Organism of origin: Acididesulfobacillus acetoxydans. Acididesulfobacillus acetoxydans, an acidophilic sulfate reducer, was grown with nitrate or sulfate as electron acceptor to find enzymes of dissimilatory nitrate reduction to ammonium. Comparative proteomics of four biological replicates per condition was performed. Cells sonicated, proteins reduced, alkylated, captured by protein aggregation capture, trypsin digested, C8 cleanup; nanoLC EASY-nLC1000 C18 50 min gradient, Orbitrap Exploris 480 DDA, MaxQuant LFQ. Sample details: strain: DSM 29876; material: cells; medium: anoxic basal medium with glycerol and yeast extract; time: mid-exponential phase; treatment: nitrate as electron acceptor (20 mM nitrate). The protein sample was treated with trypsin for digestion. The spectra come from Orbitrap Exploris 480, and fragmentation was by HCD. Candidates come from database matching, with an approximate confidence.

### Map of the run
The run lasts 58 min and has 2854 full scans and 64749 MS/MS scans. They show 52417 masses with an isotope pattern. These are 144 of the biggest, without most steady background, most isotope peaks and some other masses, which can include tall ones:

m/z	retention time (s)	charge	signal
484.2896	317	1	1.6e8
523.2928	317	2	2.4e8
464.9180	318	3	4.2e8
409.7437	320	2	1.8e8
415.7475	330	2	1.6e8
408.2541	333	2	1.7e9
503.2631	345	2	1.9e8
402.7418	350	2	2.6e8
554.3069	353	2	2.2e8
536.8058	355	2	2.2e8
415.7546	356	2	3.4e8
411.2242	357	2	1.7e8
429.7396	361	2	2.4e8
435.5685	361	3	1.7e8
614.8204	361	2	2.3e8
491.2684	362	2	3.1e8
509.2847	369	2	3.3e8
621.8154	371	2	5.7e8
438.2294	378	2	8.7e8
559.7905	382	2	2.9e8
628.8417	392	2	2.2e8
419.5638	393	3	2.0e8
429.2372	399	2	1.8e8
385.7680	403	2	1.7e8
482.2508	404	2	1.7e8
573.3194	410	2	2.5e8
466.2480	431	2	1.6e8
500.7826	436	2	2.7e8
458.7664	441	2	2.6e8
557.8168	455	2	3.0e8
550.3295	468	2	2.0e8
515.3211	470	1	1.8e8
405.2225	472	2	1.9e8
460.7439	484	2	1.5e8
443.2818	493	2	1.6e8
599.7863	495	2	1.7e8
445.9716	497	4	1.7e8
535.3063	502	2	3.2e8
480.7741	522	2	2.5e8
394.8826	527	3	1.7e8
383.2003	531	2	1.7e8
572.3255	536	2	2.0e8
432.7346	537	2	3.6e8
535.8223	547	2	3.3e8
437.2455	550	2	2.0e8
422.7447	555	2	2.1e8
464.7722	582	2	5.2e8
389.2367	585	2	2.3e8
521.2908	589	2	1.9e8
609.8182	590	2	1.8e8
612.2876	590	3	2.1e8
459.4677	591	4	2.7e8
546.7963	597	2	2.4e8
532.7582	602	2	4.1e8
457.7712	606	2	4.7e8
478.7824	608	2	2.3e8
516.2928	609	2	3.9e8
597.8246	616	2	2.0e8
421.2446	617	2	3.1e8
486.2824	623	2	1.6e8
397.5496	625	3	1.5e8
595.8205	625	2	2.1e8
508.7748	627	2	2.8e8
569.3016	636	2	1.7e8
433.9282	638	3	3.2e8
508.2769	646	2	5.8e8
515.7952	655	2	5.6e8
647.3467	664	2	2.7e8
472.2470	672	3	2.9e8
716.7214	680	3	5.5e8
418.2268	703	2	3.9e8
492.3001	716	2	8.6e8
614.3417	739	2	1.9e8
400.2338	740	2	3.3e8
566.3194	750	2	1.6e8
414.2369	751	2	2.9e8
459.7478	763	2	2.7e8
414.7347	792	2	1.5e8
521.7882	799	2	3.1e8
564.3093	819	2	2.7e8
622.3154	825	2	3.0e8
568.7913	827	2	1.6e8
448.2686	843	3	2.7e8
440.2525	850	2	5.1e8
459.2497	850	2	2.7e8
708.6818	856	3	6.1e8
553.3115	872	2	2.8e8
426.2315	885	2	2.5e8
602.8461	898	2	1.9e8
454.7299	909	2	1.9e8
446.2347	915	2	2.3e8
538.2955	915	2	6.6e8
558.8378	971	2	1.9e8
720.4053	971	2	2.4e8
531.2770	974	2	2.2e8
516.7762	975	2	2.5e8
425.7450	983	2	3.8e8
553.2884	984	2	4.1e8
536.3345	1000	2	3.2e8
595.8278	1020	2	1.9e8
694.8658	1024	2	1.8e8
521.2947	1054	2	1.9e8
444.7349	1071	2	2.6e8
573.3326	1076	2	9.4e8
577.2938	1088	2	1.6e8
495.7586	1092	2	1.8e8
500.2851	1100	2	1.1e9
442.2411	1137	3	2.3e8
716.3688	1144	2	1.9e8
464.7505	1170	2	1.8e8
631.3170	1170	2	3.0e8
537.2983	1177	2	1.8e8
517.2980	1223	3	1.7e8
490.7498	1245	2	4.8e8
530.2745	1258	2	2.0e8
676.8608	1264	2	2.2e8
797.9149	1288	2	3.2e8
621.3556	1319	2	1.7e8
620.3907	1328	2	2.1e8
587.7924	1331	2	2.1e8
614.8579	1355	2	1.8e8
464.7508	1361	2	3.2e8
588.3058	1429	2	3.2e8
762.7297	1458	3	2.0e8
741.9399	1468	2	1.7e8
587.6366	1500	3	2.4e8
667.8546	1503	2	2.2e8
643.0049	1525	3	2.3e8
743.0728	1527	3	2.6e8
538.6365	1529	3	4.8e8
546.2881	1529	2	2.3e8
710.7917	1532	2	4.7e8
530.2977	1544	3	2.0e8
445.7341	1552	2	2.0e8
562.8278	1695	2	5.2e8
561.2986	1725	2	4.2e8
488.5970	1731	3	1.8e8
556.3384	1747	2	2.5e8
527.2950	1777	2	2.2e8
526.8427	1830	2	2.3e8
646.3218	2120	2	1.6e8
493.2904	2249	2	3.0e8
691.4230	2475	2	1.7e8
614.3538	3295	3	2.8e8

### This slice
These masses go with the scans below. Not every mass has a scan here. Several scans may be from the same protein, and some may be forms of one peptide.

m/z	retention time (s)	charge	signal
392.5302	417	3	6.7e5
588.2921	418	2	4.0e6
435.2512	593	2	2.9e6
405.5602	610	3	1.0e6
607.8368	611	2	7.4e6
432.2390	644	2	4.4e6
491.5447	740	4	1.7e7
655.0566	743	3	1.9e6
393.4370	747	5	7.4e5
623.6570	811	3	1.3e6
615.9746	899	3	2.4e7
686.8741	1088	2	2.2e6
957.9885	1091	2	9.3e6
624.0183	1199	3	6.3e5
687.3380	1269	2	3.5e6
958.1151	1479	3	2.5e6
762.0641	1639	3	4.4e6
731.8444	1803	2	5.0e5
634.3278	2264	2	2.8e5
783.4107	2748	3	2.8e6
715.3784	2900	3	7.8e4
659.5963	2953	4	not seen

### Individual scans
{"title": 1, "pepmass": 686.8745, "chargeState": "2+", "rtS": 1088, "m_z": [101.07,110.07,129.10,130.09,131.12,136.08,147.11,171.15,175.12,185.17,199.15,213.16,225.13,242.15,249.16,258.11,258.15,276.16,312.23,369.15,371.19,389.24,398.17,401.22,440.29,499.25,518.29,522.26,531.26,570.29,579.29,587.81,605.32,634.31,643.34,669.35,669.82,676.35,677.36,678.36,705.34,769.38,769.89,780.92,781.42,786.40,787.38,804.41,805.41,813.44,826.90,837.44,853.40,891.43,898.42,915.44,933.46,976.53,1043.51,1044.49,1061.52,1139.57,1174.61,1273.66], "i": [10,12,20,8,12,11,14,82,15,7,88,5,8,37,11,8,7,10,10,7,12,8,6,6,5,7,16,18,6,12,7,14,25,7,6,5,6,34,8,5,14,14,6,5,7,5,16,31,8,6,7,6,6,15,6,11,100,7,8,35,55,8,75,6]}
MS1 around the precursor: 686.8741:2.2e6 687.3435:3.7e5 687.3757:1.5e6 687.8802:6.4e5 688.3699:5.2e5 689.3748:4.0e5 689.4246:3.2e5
Putative peptide: VVLQEQASELEK, 0.99
What each peak is: {"101.07": "immonium Q", "129.10": "y1-H2O", "130.09": "y1-NH3", "147.11": "y1", "171.15": "a2", "185.17": "internal VL-CO", "199.15": "b2", "213.16": "internal VL", "242.15": "internal LQ", "258.11": "internal QE", "258.15": "y2-H2O", "276.16": "y2", "312.23": "b3", "371.19": "internal LQE", "389.24": "y3", "440.29": "b4", "499.25": "internal LQEQ", "518.29": "y4", "522.26": "y9-H2O++", "531.26": "y9++", "579.29": "y10-NH3++", "587.81": "y10++", "605.32": "y5", "676.35": "y6", "678.36": "prec-NH3++", "786.40": "y7-H2O", "787.38": "y7-NH3", "804.41": "y7", "837.44": "b8-H2O", "915.44": "y8-H2O", "933.46": "y8", "1043.51": "y9-H2O", "1044.49": "y9-NH3", "1061.52": "y9", "1174.61": "y10", "1273.66": "y11"}

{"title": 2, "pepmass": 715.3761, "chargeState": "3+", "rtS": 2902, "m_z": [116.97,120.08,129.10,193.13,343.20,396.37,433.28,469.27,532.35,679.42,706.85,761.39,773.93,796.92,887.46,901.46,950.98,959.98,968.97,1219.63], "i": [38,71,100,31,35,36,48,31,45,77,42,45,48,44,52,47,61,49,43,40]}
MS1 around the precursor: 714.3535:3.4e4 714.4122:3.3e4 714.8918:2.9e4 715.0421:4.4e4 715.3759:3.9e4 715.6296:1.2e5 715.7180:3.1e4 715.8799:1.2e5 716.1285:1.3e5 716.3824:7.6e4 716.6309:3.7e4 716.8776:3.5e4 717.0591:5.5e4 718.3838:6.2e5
Putative peptide: KDVAQEKEVYGEVSQHK[Acetyl]K, 0.40 or KDVAQEK[Acetyl]EVYGEVSQHKK, 0.15
What each peak is (top candidate): {"129.10": "y1-H2O", "901.46": "y15++", "950.98": "y16++"}

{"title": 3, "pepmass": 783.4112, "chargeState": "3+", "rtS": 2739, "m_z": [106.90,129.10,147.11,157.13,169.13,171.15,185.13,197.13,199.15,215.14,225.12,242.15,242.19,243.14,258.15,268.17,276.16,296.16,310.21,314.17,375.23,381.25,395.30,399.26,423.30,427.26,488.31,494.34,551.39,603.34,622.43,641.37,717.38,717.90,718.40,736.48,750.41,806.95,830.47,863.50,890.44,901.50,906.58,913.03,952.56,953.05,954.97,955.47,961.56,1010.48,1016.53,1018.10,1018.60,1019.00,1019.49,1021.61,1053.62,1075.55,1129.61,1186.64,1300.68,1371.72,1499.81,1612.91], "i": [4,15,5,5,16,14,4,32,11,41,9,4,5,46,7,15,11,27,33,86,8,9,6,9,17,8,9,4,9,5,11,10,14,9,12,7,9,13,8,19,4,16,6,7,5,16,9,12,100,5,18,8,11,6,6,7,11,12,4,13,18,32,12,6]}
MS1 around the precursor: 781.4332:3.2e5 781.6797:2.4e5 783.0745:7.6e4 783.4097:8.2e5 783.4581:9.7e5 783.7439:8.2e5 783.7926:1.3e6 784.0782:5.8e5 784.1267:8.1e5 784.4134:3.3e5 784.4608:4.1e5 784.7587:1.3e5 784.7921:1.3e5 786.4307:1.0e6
Against scan 1, this peptide measures about 975.48 Da heavier. The peaks in common include scan 1's b2. Moved by the same mass, divided by the ion's charge: scan 1's y9++ to 1019.00 (y17++ here), y10++ to 1075.55 (y18++ here).
Putative peptide: VVLQEQASELEKTAEELFER, 0.60
What each peak is: {"171.15": "a2", "199.15": "b2", "750.41": "b7-H2O", "890.44": "y15++", "954.97": "y16++", "955.47": "y16++ M+1", "1010.48": "y17-NH3++", "1019.00": "y17++", "1075.55": "y18++"}
Probable co-eluting peptide: ELALPVILKANGLDALNDLVEK [z=3] - y1 147.11, b2 243.14, y2 276.16, b3 314.17, y3 375.23, b4 427.26, y4 488.31, y5 603.34, y6 717.38, y7 830.47, y8 901.50, y9 1016.53, y11 1186.64, y12 1300.68, y13 1371.72, y14 1499.81, y15 1612.91

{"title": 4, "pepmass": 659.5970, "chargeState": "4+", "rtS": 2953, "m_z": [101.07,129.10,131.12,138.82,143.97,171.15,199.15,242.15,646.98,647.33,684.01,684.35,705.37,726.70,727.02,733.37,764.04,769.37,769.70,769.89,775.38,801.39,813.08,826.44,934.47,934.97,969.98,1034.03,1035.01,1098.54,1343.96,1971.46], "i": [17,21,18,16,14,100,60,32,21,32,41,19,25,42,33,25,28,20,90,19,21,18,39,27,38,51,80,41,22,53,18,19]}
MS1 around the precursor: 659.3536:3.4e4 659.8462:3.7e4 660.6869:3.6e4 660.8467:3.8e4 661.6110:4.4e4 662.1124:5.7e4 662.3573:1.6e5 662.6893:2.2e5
Putative peptide: VVLQEQASELEKTAEELFERMR, 0.90
What each peak is: {"101.07": "immonium Q", "171.15": "a2", "199.15": "b2", "242.15": "internal LQ", "646.98": "y16+++", "705.37": "y11++", "769.89": "y12++", "775.38": "y19+++", "813.08": "y20+++", "826.44": "y13++", "934.47": "y15++", "934.97": "y15++ M+1", "969.98": "y16++", "1098.54": "y18++"}

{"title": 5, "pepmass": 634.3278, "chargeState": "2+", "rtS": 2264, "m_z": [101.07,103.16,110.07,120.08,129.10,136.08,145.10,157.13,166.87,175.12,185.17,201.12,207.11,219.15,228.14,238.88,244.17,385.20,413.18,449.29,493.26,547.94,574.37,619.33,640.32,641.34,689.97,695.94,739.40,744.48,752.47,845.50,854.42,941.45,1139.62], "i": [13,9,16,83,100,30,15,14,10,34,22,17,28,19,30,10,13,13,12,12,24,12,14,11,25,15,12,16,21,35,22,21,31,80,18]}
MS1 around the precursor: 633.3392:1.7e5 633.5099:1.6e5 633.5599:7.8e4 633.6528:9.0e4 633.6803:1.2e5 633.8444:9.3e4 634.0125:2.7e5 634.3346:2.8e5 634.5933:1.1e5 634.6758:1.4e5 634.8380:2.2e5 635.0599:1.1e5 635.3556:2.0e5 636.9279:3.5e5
Putative peptide: no confident match

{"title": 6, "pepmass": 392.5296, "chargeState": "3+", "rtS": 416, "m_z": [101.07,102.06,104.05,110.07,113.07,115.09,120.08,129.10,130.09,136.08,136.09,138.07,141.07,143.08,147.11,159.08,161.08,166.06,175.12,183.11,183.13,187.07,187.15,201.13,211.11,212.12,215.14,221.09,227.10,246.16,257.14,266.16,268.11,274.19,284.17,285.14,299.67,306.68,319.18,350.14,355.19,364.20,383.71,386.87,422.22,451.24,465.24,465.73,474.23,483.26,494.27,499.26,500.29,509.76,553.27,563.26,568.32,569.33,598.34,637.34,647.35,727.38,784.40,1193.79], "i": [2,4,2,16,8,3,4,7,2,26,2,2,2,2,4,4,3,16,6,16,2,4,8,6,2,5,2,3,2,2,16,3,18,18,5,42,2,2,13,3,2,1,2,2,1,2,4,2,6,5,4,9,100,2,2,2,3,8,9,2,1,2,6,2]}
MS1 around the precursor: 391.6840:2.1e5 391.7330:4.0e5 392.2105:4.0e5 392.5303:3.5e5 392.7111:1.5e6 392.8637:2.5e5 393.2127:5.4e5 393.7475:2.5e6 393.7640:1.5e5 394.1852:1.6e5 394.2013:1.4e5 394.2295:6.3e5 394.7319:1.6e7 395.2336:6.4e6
Putative peptide: EVYGEVSQHK, 0.99
What each peak is: {"101.07": "immonium Q", "102.06": "a1", "110.07": "immonium H", "129.10": "y1-H2O", "130.09": "y1-NH3", "136.08": "immonium Y", "147.11": "y1", "201.13": "a2", "211.11": "b2-H2O", "266.16": "y2-H2O", "284.17": "y2", "299.67": "y5++", "350.14": "internal YGE", "355.19": "y6-H2O++", "364.20": "y6++", "465.24": "y8-H2O++", "465.73": "y8-NH3++", "474.23": "y8++", "499.26": "y4", "598.34": "y5", "727.38": "y6", "784.40": "y7"}

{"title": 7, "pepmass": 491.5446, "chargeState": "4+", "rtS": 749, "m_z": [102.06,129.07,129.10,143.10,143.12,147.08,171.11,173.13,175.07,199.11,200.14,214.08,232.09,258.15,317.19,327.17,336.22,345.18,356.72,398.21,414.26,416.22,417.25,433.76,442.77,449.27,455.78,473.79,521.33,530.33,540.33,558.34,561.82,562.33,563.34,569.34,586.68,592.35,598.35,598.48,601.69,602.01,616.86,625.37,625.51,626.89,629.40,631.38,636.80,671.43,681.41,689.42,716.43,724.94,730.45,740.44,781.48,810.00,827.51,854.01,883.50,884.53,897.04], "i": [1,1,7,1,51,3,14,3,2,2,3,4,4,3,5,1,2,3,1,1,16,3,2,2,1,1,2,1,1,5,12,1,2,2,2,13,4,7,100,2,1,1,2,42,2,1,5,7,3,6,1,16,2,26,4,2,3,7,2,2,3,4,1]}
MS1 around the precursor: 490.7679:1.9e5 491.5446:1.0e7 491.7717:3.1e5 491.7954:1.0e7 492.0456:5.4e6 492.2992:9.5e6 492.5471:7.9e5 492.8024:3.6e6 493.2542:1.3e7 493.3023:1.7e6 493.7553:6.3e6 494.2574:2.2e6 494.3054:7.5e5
Putative peptide: AVSSGLAKPLRPDLGTKPR, 0.99
What each peak is: {"143.12": "a2", "147.08": "internal SS-CO", "171.11": "b2", "175.07": "internal SS", "200.14": "internal AK", "214.08": "internal SSG-H2O", "232.09": "internal SSG", "258.15": "b3", "317.19": "a4", "327.17": "b4-H2O", "336.22": "y6++", "345.18": "b4", "417.25": "y11+++", "521.33": "y14+++", "540.33": "y15+++", "558.34": "y5", "569.34": "y16+++", "598.35": "y17+++", "616.86": "y11-NH3++", "625.37": "y11++", "631.38": "y18+++", "671.43": "y6", "689.42": "y12++", "716.43": "y13-NH3++", "724.94": "y13++", "781.48": "y14++", "810.00": "y15++", "883.50": "y8", "897.04": "y17++"}
Probable co-eluting peptide: VGPTVAAAVAK [z=2] - y6 530.33, y7 629.40, y8 730.45, y9 827.51, y10 884.53

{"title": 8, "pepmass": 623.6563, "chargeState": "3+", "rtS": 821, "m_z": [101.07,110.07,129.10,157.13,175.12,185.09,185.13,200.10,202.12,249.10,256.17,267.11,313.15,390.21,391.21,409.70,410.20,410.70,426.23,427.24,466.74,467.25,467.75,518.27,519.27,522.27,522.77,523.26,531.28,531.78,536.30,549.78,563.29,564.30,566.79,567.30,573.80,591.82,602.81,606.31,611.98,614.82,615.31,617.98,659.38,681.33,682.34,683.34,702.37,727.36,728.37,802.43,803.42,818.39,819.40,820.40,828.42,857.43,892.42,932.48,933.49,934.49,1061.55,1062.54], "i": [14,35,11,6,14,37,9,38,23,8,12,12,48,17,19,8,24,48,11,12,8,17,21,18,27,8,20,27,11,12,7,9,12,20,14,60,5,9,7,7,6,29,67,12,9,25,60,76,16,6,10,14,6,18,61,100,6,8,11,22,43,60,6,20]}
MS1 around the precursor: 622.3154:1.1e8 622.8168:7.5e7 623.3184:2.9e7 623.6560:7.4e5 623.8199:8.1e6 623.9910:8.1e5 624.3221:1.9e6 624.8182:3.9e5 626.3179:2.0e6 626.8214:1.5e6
Putative peptide: EHSLSGLSGGDAVKVEQR, 0.60
What each peak is: {"101.07": "immonium Q", "110.07": "immonium H", "175.12": "y1", "249.10": "b2-H2O", "267.11": "b2", "531.28": "y4", "564.30": "y11-H2O++", "617.98": "prec-NH3+++", "659.38": "y5"}

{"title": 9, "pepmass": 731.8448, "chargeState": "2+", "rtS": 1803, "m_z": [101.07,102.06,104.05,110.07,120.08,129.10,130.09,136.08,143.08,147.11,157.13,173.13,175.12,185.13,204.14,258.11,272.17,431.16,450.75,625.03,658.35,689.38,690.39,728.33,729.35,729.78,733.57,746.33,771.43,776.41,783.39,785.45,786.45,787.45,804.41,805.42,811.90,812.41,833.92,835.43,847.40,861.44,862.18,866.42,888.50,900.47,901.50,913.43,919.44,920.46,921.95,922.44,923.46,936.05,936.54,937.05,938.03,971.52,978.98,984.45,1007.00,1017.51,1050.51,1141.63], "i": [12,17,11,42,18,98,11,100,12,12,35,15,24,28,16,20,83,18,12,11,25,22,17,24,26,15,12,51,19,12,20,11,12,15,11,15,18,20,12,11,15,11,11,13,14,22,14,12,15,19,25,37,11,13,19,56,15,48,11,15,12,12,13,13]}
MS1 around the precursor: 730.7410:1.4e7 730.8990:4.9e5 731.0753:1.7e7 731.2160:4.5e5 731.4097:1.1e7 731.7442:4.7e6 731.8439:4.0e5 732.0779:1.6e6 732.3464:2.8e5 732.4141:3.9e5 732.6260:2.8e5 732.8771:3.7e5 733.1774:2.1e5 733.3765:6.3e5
Putative peptide: [Gln->pyro-Glu]-QFGDLDDPTSTVGK, 0.90
What each peak is: {"101.07": "immonium Q", "120.08": "immonium F", "129.10": "y1-H2O", "130.09": "y1-NH3", "147.11": "y1", "204.14": "y2", "431.16": "b4", "689.38": "y7", "804.41": "y8", "919.44": "y9"}
Probable co-eluting peptide: SRLDSVIEALGYGPDKAGIHTPEESER [z=4] - y1 175.12, y6 746.33, b9 971.52, y8 984.45, b11 1141.63

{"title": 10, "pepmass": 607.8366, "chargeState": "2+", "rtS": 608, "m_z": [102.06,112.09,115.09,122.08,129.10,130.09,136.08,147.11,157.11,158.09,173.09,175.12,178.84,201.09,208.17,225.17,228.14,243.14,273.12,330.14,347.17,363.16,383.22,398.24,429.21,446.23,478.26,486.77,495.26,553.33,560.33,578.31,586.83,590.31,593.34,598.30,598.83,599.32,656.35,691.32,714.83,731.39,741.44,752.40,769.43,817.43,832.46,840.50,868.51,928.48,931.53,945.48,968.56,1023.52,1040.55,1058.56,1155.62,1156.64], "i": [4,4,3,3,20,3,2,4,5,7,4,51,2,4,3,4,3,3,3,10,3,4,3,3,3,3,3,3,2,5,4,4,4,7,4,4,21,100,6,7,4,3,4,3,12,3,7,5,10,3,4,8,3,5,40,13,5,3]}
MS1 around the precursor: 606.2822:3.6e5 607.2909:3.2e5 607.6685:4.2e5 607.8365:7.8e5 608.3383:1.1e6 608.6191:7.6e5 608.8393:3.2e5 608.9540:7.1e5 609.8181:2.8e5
Putative peptide: RLNGQSLVGDR, 0.99
What each peak is: {"112.09": "immonium R-NH3", "157.11": "y1-H2O", "158.09": "y1-NH3", "175.12": "y1", "228.14": "internal LN", "273.12": "y2-NH3", "330.14": "y3-NH3", "347.17": "y3", "429.21": "y4-NH3", "446.23": "y4", "598.83": "prec-H2O++", "599.32": "prec-NH3++", "656.35": "b6", "741.44": "a7", "752.40": "b7-NH3", "769.43": "b7", "840.50": "a8", "868.51": "b8", "945.48": "y9", "1023.52": "b10-NH3", "1040.55": "b10", "1058.56": "y10"}

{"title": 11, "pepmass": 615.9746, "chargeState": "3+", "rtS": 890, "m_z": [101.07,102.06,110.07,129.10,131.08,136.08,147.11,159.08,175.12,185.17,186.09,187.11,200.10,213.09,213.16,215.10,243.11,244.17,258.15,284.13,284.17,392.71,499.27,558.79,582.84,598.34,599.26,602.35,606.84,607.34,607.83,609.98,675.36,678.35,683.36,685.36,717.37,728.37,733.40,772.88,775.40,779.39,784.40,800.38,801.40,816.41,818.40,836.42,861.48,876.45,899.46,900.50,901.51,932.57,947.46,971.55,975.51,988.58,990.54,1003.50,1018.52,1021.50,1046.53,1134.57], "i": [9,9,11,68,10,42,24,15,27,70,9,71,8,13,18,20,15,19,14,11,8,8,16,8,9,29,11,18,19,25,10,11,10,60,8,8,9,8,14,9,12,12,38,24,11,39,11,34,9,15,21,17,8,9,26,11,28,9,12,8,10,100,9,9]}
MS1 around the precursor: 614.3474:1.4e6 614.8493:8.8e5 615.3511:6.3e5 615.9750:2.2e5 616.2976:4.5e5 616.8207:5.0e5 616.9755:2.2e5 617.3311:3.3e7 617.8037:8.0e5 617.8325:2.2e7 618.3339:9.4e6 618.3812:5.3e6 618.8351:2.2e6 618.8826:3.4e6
Relative to scan 6, the neutral mass is about 670.33 Da heavier. Shared peaks include scan 6's y1, y2, y4, y5 and y7.
Putative peptide: DVAQEKEVYGEVSQHK, 0.99
What each peak is: {"101.07": "immonium Q", "102.06": "immonium E", "110.07": "immonium H", "129.10": "y1-H2O", "136.08": "immonium Y", "147.11": "y1", "187.11": "a2", "215.10": "b2", "258.15": "a3", "284.17": "y2", "392.71": "y7++", "499.27": "y4", "598.34": "y5", "772.88": "b14-H2O++", "784.40": "y7", "800.38": "b7", "816.41": "y14++", "899.46": "b8", "947.46": "y8", "1046.53": "y9"}

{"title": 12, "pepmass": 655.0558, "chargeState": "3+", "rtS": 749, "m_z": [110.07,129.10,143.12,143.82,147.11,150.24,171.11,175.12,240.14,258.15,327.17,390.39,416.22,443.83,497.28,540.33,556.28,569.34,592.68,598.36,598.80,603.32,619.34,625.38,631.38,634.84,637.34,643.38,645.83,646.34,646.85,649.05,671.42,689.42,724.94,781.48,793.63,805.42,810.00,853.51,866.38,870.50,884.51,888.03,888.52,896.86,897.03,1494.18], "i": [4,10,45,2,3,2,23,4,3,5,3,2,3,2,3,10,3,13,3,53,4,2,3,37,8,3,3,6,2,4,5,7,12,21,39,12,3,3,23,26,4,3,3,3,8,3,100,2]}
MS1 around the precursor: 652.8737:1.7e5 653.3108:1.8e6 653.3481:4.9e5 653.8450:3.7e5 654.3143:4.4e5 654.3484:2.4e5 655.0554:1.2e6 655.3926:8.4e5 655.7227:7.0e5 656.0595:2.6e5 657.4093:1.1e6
The same neutral mass as scan 7, at another charge and at about the same time. The peaks in common include that scan's y12++, y13++, y14++, y15++, y16+++, y17++, y17+++ and y18+++.
Putative peptide: AVSSGLAKPLRPDLGTKPR, 0.99
What each peak is: {"143.12": "a2", "171.11": "b2", "175.12": "y1", "240.14": "b3-H2O", "258.15": "b3", "327.17": "b4-H2O", "497.28": "b6-H2O", "540.33": "y5-H2O", "569.34": "y16+++", "598.36": "y17+++", "625.38": "y11++", "631.38": "y18+++", "649.05": "prec-H2O+++", "671.42": "y6", "689.42": "y12++", "724.94": "y13++", "781.48": "y14++", "810.00": "y15++", "853.51": "y16++", "888.03": "y17-H2O++", "888.52": "y17-NH3++", "897.03": "y17++"}

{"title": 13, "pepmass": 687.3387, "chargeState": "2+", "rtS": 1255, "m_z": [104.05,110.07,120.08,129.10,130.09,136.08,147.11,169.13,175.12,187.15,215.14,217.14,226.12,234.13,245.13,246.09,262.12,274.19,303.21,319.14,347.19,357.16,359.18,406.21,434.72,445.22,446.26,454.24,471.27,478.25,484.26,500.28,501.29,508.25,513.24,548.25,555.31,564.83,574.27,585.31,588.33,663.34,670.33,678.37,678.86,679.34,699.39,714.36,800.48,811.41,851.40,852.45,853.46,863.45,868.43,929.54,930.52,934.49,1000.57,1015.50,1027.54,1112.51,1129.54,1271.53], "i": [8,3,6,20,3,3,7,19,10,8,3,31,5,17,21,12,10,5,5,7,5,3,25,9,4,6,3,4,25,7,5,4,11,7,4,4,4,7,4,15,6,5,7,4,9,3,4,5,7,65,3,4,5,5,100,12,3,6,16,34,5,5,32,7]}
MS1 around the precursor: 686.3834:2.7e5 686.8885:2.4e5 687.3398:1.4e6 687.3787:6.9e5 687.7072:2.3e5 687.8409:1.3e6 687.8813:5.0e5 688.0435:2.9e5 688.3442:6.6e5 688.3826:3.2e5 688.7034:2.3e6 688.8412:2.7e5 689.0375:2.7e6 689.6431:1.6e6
Putative peptide: LMNFGPENPQAR, 0.99
What each peak is: {"104.05": "immonium M", "120.08": "immonium F", "175.12": "y1", "217.14": "a2", "226.12": "internal PQ", "234.13": "internal NF-CO", "245.13": "b2", "262.12": "internal NF", "319.14": "internal NFG", "359.18": "b3", "406.21": "y7++", "434.72": "y8++", "471.27": "y4", "508.25": "y9++", "585.31": "y5", "714.36": "y6", "811.41": "y7", "851.40": "y8-NH3", "868.43": "y8", "1015.50": "y9", "1112.51": "y10-NH3", "1129.54": "y10"}
Probable co-eluting peptide: MNKAELVAAVAEK [z=2] - y1 147.11, b2 246.09, y4 446.26, b5 574.27, y6 588.33, y9 929.54, y10 1000.57

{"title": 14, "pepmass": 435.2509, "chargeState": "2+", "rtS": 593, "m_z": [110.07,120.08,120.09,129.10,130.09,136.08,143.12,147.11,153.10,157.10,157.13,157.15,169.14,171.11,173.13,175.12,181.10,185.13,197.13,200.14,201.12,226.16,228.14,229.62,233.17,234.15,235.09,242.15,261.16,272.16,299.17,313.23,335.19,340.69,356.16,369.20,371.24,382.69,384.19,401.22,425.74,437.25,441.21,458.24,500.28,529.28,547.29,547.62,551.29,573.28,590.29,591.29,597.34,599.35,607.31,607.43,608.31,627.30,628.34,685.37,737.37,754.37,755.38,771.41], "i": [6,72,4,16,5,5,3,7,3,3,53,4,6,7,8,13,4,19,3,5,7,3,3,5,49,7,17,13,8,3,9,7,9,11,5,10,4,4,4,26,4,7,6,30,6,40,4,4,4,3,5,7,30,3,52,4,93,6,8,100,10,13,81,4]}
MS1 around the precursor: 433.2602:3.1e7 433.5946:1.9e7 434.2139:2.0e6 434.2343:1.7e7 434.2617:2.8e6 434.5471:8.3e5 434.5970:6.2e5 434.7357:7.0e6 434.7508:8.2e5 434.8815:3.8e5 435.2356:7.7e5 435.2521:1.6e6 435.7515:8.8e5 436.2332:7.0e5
Putative peptide: ALGVAPGER, 0.95
What each peak is: {"157.13": "a2", "175.12": "y1", "185.13": "b2", "228.14": "internal GVA", "229.62": "y4++", "242.15": "b3", "441.21": "y4-NH3", "458.24": "y4", "529.28": "y5", "685.37": "y7"}

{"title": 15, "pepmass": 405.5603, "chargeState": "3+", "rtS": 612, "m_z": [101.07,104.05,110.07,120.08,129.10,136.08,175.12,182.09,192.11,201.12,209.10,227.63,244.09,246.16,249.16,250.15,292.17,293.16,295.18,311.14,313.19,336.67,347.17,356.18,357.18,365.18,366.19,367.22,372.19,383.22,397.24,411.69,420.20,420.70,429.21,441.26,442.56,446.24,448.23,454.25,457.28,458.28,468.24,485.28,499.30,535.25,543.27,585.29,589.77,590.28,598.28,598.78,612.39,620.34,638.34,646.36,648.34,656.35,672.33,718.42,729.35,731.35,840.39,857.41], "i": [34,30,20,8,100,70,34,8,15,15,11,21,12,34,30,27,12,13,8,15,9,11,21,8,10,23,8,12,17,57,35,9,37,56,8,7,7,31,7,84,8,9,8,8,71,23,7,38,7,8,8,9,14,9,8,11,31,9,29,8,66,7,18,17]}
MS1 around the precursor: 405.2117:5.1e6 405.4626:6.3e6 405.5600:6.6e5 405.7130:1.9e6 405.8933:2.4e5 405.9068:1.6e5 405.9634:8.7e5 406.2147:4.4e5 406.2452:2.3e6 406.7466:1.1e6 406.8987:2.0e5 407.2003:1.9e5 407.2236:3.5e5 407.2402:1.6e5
The same neutral mass as scan 10, in a different charge state and at about the same time. Shared peaks include scan 10's b6, y1, y3 and y4.
Putative peptide: RLNGQSLVGDR, 0.99
What each peak is: {"101.07": "immonium Q", "175.12": "y1", "347.17": "y3", "429.21": "y4-NH3", "441.26": "b4", "446.24": "y4", "638.34": "b6-H2O", "656.35": "b6"}
Probable co-eluting peptide: LYKQDIQGSMAHAR [z=4] - y2 246.16, y3 383.22, y4 454.25, y5 585.29, b5 648.34, y6 672.33, y7 729.35, y8 857.41

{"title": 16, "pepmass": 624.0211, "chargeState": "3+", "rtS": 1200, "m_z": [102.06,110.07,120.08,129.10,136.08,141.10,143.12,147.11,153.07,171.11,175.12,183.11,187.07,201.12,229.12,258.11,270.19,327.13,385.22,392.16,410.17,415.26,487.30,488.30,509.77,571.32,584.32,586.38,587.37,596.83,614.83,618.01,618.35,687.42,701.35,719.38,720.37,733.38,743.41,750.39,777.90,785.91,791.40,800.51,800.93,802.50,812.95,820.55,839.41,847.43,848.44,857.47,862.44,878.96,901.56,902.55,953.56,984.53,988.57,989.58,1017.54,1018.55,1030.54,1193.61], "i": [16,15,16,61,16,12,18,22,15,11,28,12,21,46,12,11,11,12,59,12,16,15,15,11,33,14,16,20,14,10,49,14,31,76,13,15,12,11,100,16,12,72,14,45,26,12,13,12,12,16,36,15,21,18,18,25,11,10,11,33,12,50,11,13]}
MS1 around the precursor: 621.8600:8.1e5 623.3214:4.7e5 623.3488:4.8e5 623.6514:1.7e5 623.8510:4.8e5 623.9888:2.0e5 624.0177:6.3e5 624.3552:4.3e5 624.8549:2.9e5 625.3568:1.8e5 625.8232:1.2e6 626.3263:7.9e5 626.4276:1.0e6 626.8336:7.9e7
Putative peptide: RLN[Deamidated]GQSLVGDRLSGAVAR, 0.55
What each peak is: {"175.12": "y1", "270.19": "b2", "385.22": "b3", "415.26": "y8++", "618.01": "prec-H2O+++", "618.35": "prec-NH3+++", "719.38": "b14-NH3++", "743.41": "y15++", "800.93": "y16++", "812.95": "b16++", "857.47": "y17++", "984.53": "y10-NH3"}

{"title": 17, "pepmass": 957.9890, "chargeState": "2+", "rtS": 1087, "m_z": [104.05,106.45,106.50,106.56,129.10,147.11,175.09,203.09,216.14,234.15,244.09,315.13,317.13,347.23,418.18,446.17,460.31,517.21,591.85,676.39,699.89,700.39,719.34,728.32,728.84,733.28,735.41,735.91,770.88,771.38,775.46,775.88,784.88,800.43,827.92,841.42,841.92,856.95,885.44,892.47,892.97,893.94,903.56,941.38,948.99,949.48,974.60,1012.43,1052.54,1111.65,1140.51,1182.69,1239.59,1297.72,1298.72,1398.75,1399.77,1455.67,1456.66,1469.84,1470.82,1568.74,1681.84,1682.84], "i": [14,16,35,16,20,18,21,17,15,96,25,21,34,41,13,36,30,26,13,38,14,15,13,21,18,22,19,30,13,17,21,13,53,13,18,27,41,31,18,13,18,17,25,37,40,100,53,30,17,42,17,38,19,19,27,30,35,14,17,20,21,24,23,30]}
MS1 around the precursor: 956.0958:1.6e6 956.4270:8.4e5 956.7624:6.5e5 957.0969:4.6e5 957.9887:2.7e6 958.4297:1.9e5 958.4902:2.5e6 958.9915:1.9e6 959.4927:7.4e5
Putative peptide: MANEATDAHAKVSELISK, 0.99
What each peak is: {"104.05": "immonium M", "129.10": "y1-H2O", "147.11": "y1", "175.09": "a2", "203.09": "b2", "216.14": "y2-H2O", "234.15": "y2", "244.09": "internal NE", "315.13": "internal ANE", "317.13": "b3", "347.23": "y3", "418.18": "a4", "446.17": "b4", "460.31": "y4", "517.21": "b5", "591.85": "y11++", "676.39": "y6", "699.89": "y13++", "700.39": "y13++ M+1", "719.34": "b14-H2O++", "728.32": "b14++", "733.28": "b7", "735.41": "y14++", "735.91": "y14++ M+1", "775.46": "y7", "775.88": "b15-H2O++", "784.88": "b15++", "841.42": "b16++", "841.92": "b16++ M+1", "856.95": "y16++", "892.47": "y17++", "892.97": "y17++ M+1", "903.56": "y8", "941.38": "b9", "948.99": "prec-H2O++", "949.48": "prec-NH3++", "974.60": "y9", "1012.43": "b10", "1111.65": "y10", "1140.51": "b11", "1182.69": "y11", "1239.59": "b12", "1297.72": "y12", "1298.72": "y12 M+1", "1398.75": "y13", "1455.67": "b14", "1456.66": "b14 M+1", "1568.74": "b15", "1681.84": "b16", "1682.84": "b16 M+1"}

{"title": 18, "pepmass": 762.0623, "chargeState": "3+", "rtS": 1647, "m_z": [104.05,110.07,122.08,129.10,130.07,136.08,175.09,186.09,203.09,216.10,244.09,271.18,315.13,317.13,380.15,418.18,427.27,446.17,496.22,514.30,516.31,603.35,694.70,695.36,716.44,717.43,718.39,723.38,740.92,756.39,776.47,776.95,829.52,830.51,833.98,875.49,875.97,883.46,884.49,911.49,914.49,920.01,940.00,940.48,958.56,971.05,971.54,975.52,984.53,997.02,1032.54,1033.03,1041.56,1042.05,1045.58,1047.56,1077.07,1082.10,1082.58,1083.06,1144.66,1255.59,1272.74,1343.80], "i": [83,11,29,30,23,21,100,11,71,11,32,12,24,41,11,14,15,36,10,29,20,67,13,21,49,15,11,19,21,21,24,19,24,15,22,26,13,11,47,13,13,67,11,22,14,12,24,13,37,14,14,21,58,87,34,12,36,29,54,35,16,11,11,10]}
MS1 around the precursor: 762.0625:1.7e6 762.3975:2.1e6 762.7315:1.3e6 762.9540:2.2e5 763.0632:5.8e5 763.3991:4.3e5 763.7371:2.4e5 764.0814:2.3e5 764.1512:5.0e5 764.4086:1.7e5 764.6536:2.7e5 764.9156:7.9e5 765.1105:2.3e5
Against scan 17, the neutral mass is about 369.20 Da heavier. Recurring here: scan 17's b2, b3 and b4. Moved by the same mass: scan 17's y1 to 516.31 (y6 here), y2 to 603.35 (y7 here), y3 to 716.44 (y8 here), y4 to 829.52 (y9 here), y6 to 1045.58 (y11 here).
Putative peptide: MANEATDAHAKVSELISKAGGIA, 0.99
What each peak is: {"104.05": "immonium M", "110.07": "immonium H", "175.09": "a2", "186.09": "internal AN", "203.09": "b2", "216.10": "internal NE-CO", "244.09": "internal NE", "315.13": "internal ANE", "317.13": "b3", "418.18": "a4", "446.17": "b4", "514.30": "y11-H2O++", "516.31": "y6", "603.35": "y7", "694.70": "y21+++", "716.44": "y8", "740.92": "y15++", "756.39": "prec-NH3+++", "829.52": "y9", "833.98": "y17++", "875.49": "y18-H2O++", "875.97": "y18-NH3++", "884.49": "y18++", "911.49": "y19-NH3++", "920.01": "y19++", "940.48": "b18-NH3++", "958.56": "y10", "975.52": "y20-H2O++", "984.53": "y20++", "1032.54": "y21-H2O++", "1033.03": "y21-NH3++", "1041.56": "y21++", "1042.05": "y21++ M+1", "1045.58": "y11", "1077.07": "y22++", "1144.66": "y12", "1272.74": "y13", "1343.80": "y14"}

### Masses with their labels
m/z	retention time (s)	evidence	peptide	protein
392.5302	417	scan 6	EVYGEVSQHK	4Fe-4S ferredoxin-type, iron-sulphur binding domain protein (A0A8S0WGH5)
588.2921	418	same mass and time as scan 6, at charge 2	EVYGEVSQHK	4Fe-4S ferredoxin-type, iron-sulphur binding domain protein (A0A8S0WGH5)
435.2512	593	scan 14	ALGVAPGER	acetate--CoA ligase (A0A8S0XWJ5)
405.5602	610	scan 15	RLNGQSLVGDR	L-serine dehydratase (A0A8S0VY86)
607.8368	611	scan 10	RLNGQSLVGDR	L-serine dehydratase (A0A8S0VY86)
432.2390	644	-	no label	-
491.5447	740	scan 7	AVSSGLAKPLRPDLGTKPR	4Fe-4S ferredoxin-type, iron-sulphur binding domain protein (A0A8S0WGH5)
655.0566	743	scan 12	AVSSGLAKPLRPDLGTKPR	4Fe-4S ferredoxin-type, iron-sulphur binding domain protein (A0A8S0WGH5)
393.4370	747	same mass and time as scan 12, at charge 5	AVSSGLAKPLRPDLGTKPR	4Fe-4S ferredoxin-type, iron-sulphur binding domain protein (A0A8S0WGH5)
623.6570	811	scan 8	EHSLSGLSGGDAVKVEQR (uncertain)	L-serine dehydratase (A0A8S0VY86), if the peptide is right
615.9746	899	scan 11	DVAQEKEVYGEVSQHK	4Fe-4S ferredoxin-type, iron-sulphur binding domain protein (A0A8S0WGH5)
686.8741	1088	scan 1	VVLQEQASELEK	L-serine dehydratase (A0A8S0VY86)
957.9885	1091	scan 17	MANEATDAHAKVSELISK	Spore coat protein CotF-like (A0A8S0W3M0)
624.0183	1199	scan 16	RLN[Deamidated]GQSLVGDRLSGAVAR (uncertain)	L-serine dehydratase (A0A8S0VY86), if the peptide is right
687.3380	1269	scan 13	LMNFGPENPQAR	acetate--CoA ligase (A0A8S0XWJ5)
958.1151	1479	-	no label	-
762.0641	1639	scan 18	MANEATDAHAKVSELISKAGGIA	Spore coat protein CotF-like (A0A8S0W3M0)
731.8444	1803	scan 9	[Gln->pyro-Glu]-QFGDLDDPTSTVGK	4Fe-4S ferredoxin-type, iron-sulphur binding domain protein (A0A8S0WGH5)
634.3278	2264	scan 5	no label	-
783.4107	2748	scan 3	VVLQEQASELEKTAEELFER (uncertain)	L-serine dehydratase (A0A8S0VY86), if the peptide is right
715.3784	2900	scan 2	KDVAQEKEVYGEVSQHK[Acetyl]K (only a guess)	4Fe-4S ferredoxin-type, iron-sulphur binding domain protein (A0A8S0WGH5), if the peptide is right
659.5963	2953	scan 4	VVLQEQASELEKTAEELFERMR	L-serine dehydratase (A0A8S0VY86)

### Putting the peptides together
- Scans 1, 4, 10 and 15: 3 peptides of L-serine dehydratase (DEACI_0848, A0A8S0VY86). These scans cover residues 21-42 and 78-88 of its 287 residues. Scans 3, 8 and 16 may belong here too.
- Scans 6, 7, 9, 11 and 12: 4 peptides of 4Fe-4S ferredoxin-type, iron-sulphur binding domain protein (DEACI_2563, A0A8S0WGH5). These scans cover residues 114-129 and 161-193 of its 198 residues. Scan 2 may belong here too.
- Scans 13 and 14: 2 peptides of acetate--CoA ligase (DEACI_1405, A0A8S0XWJ5). These scans cover residues 90-98 and 307-318 of its 570 residues.
- Scans 17 and 18: 2 peptides of Spore coat protein CotF-like (DEACI_2497, A0A8S0W3M0). These scans cover residues 43-65 of its 65 residues.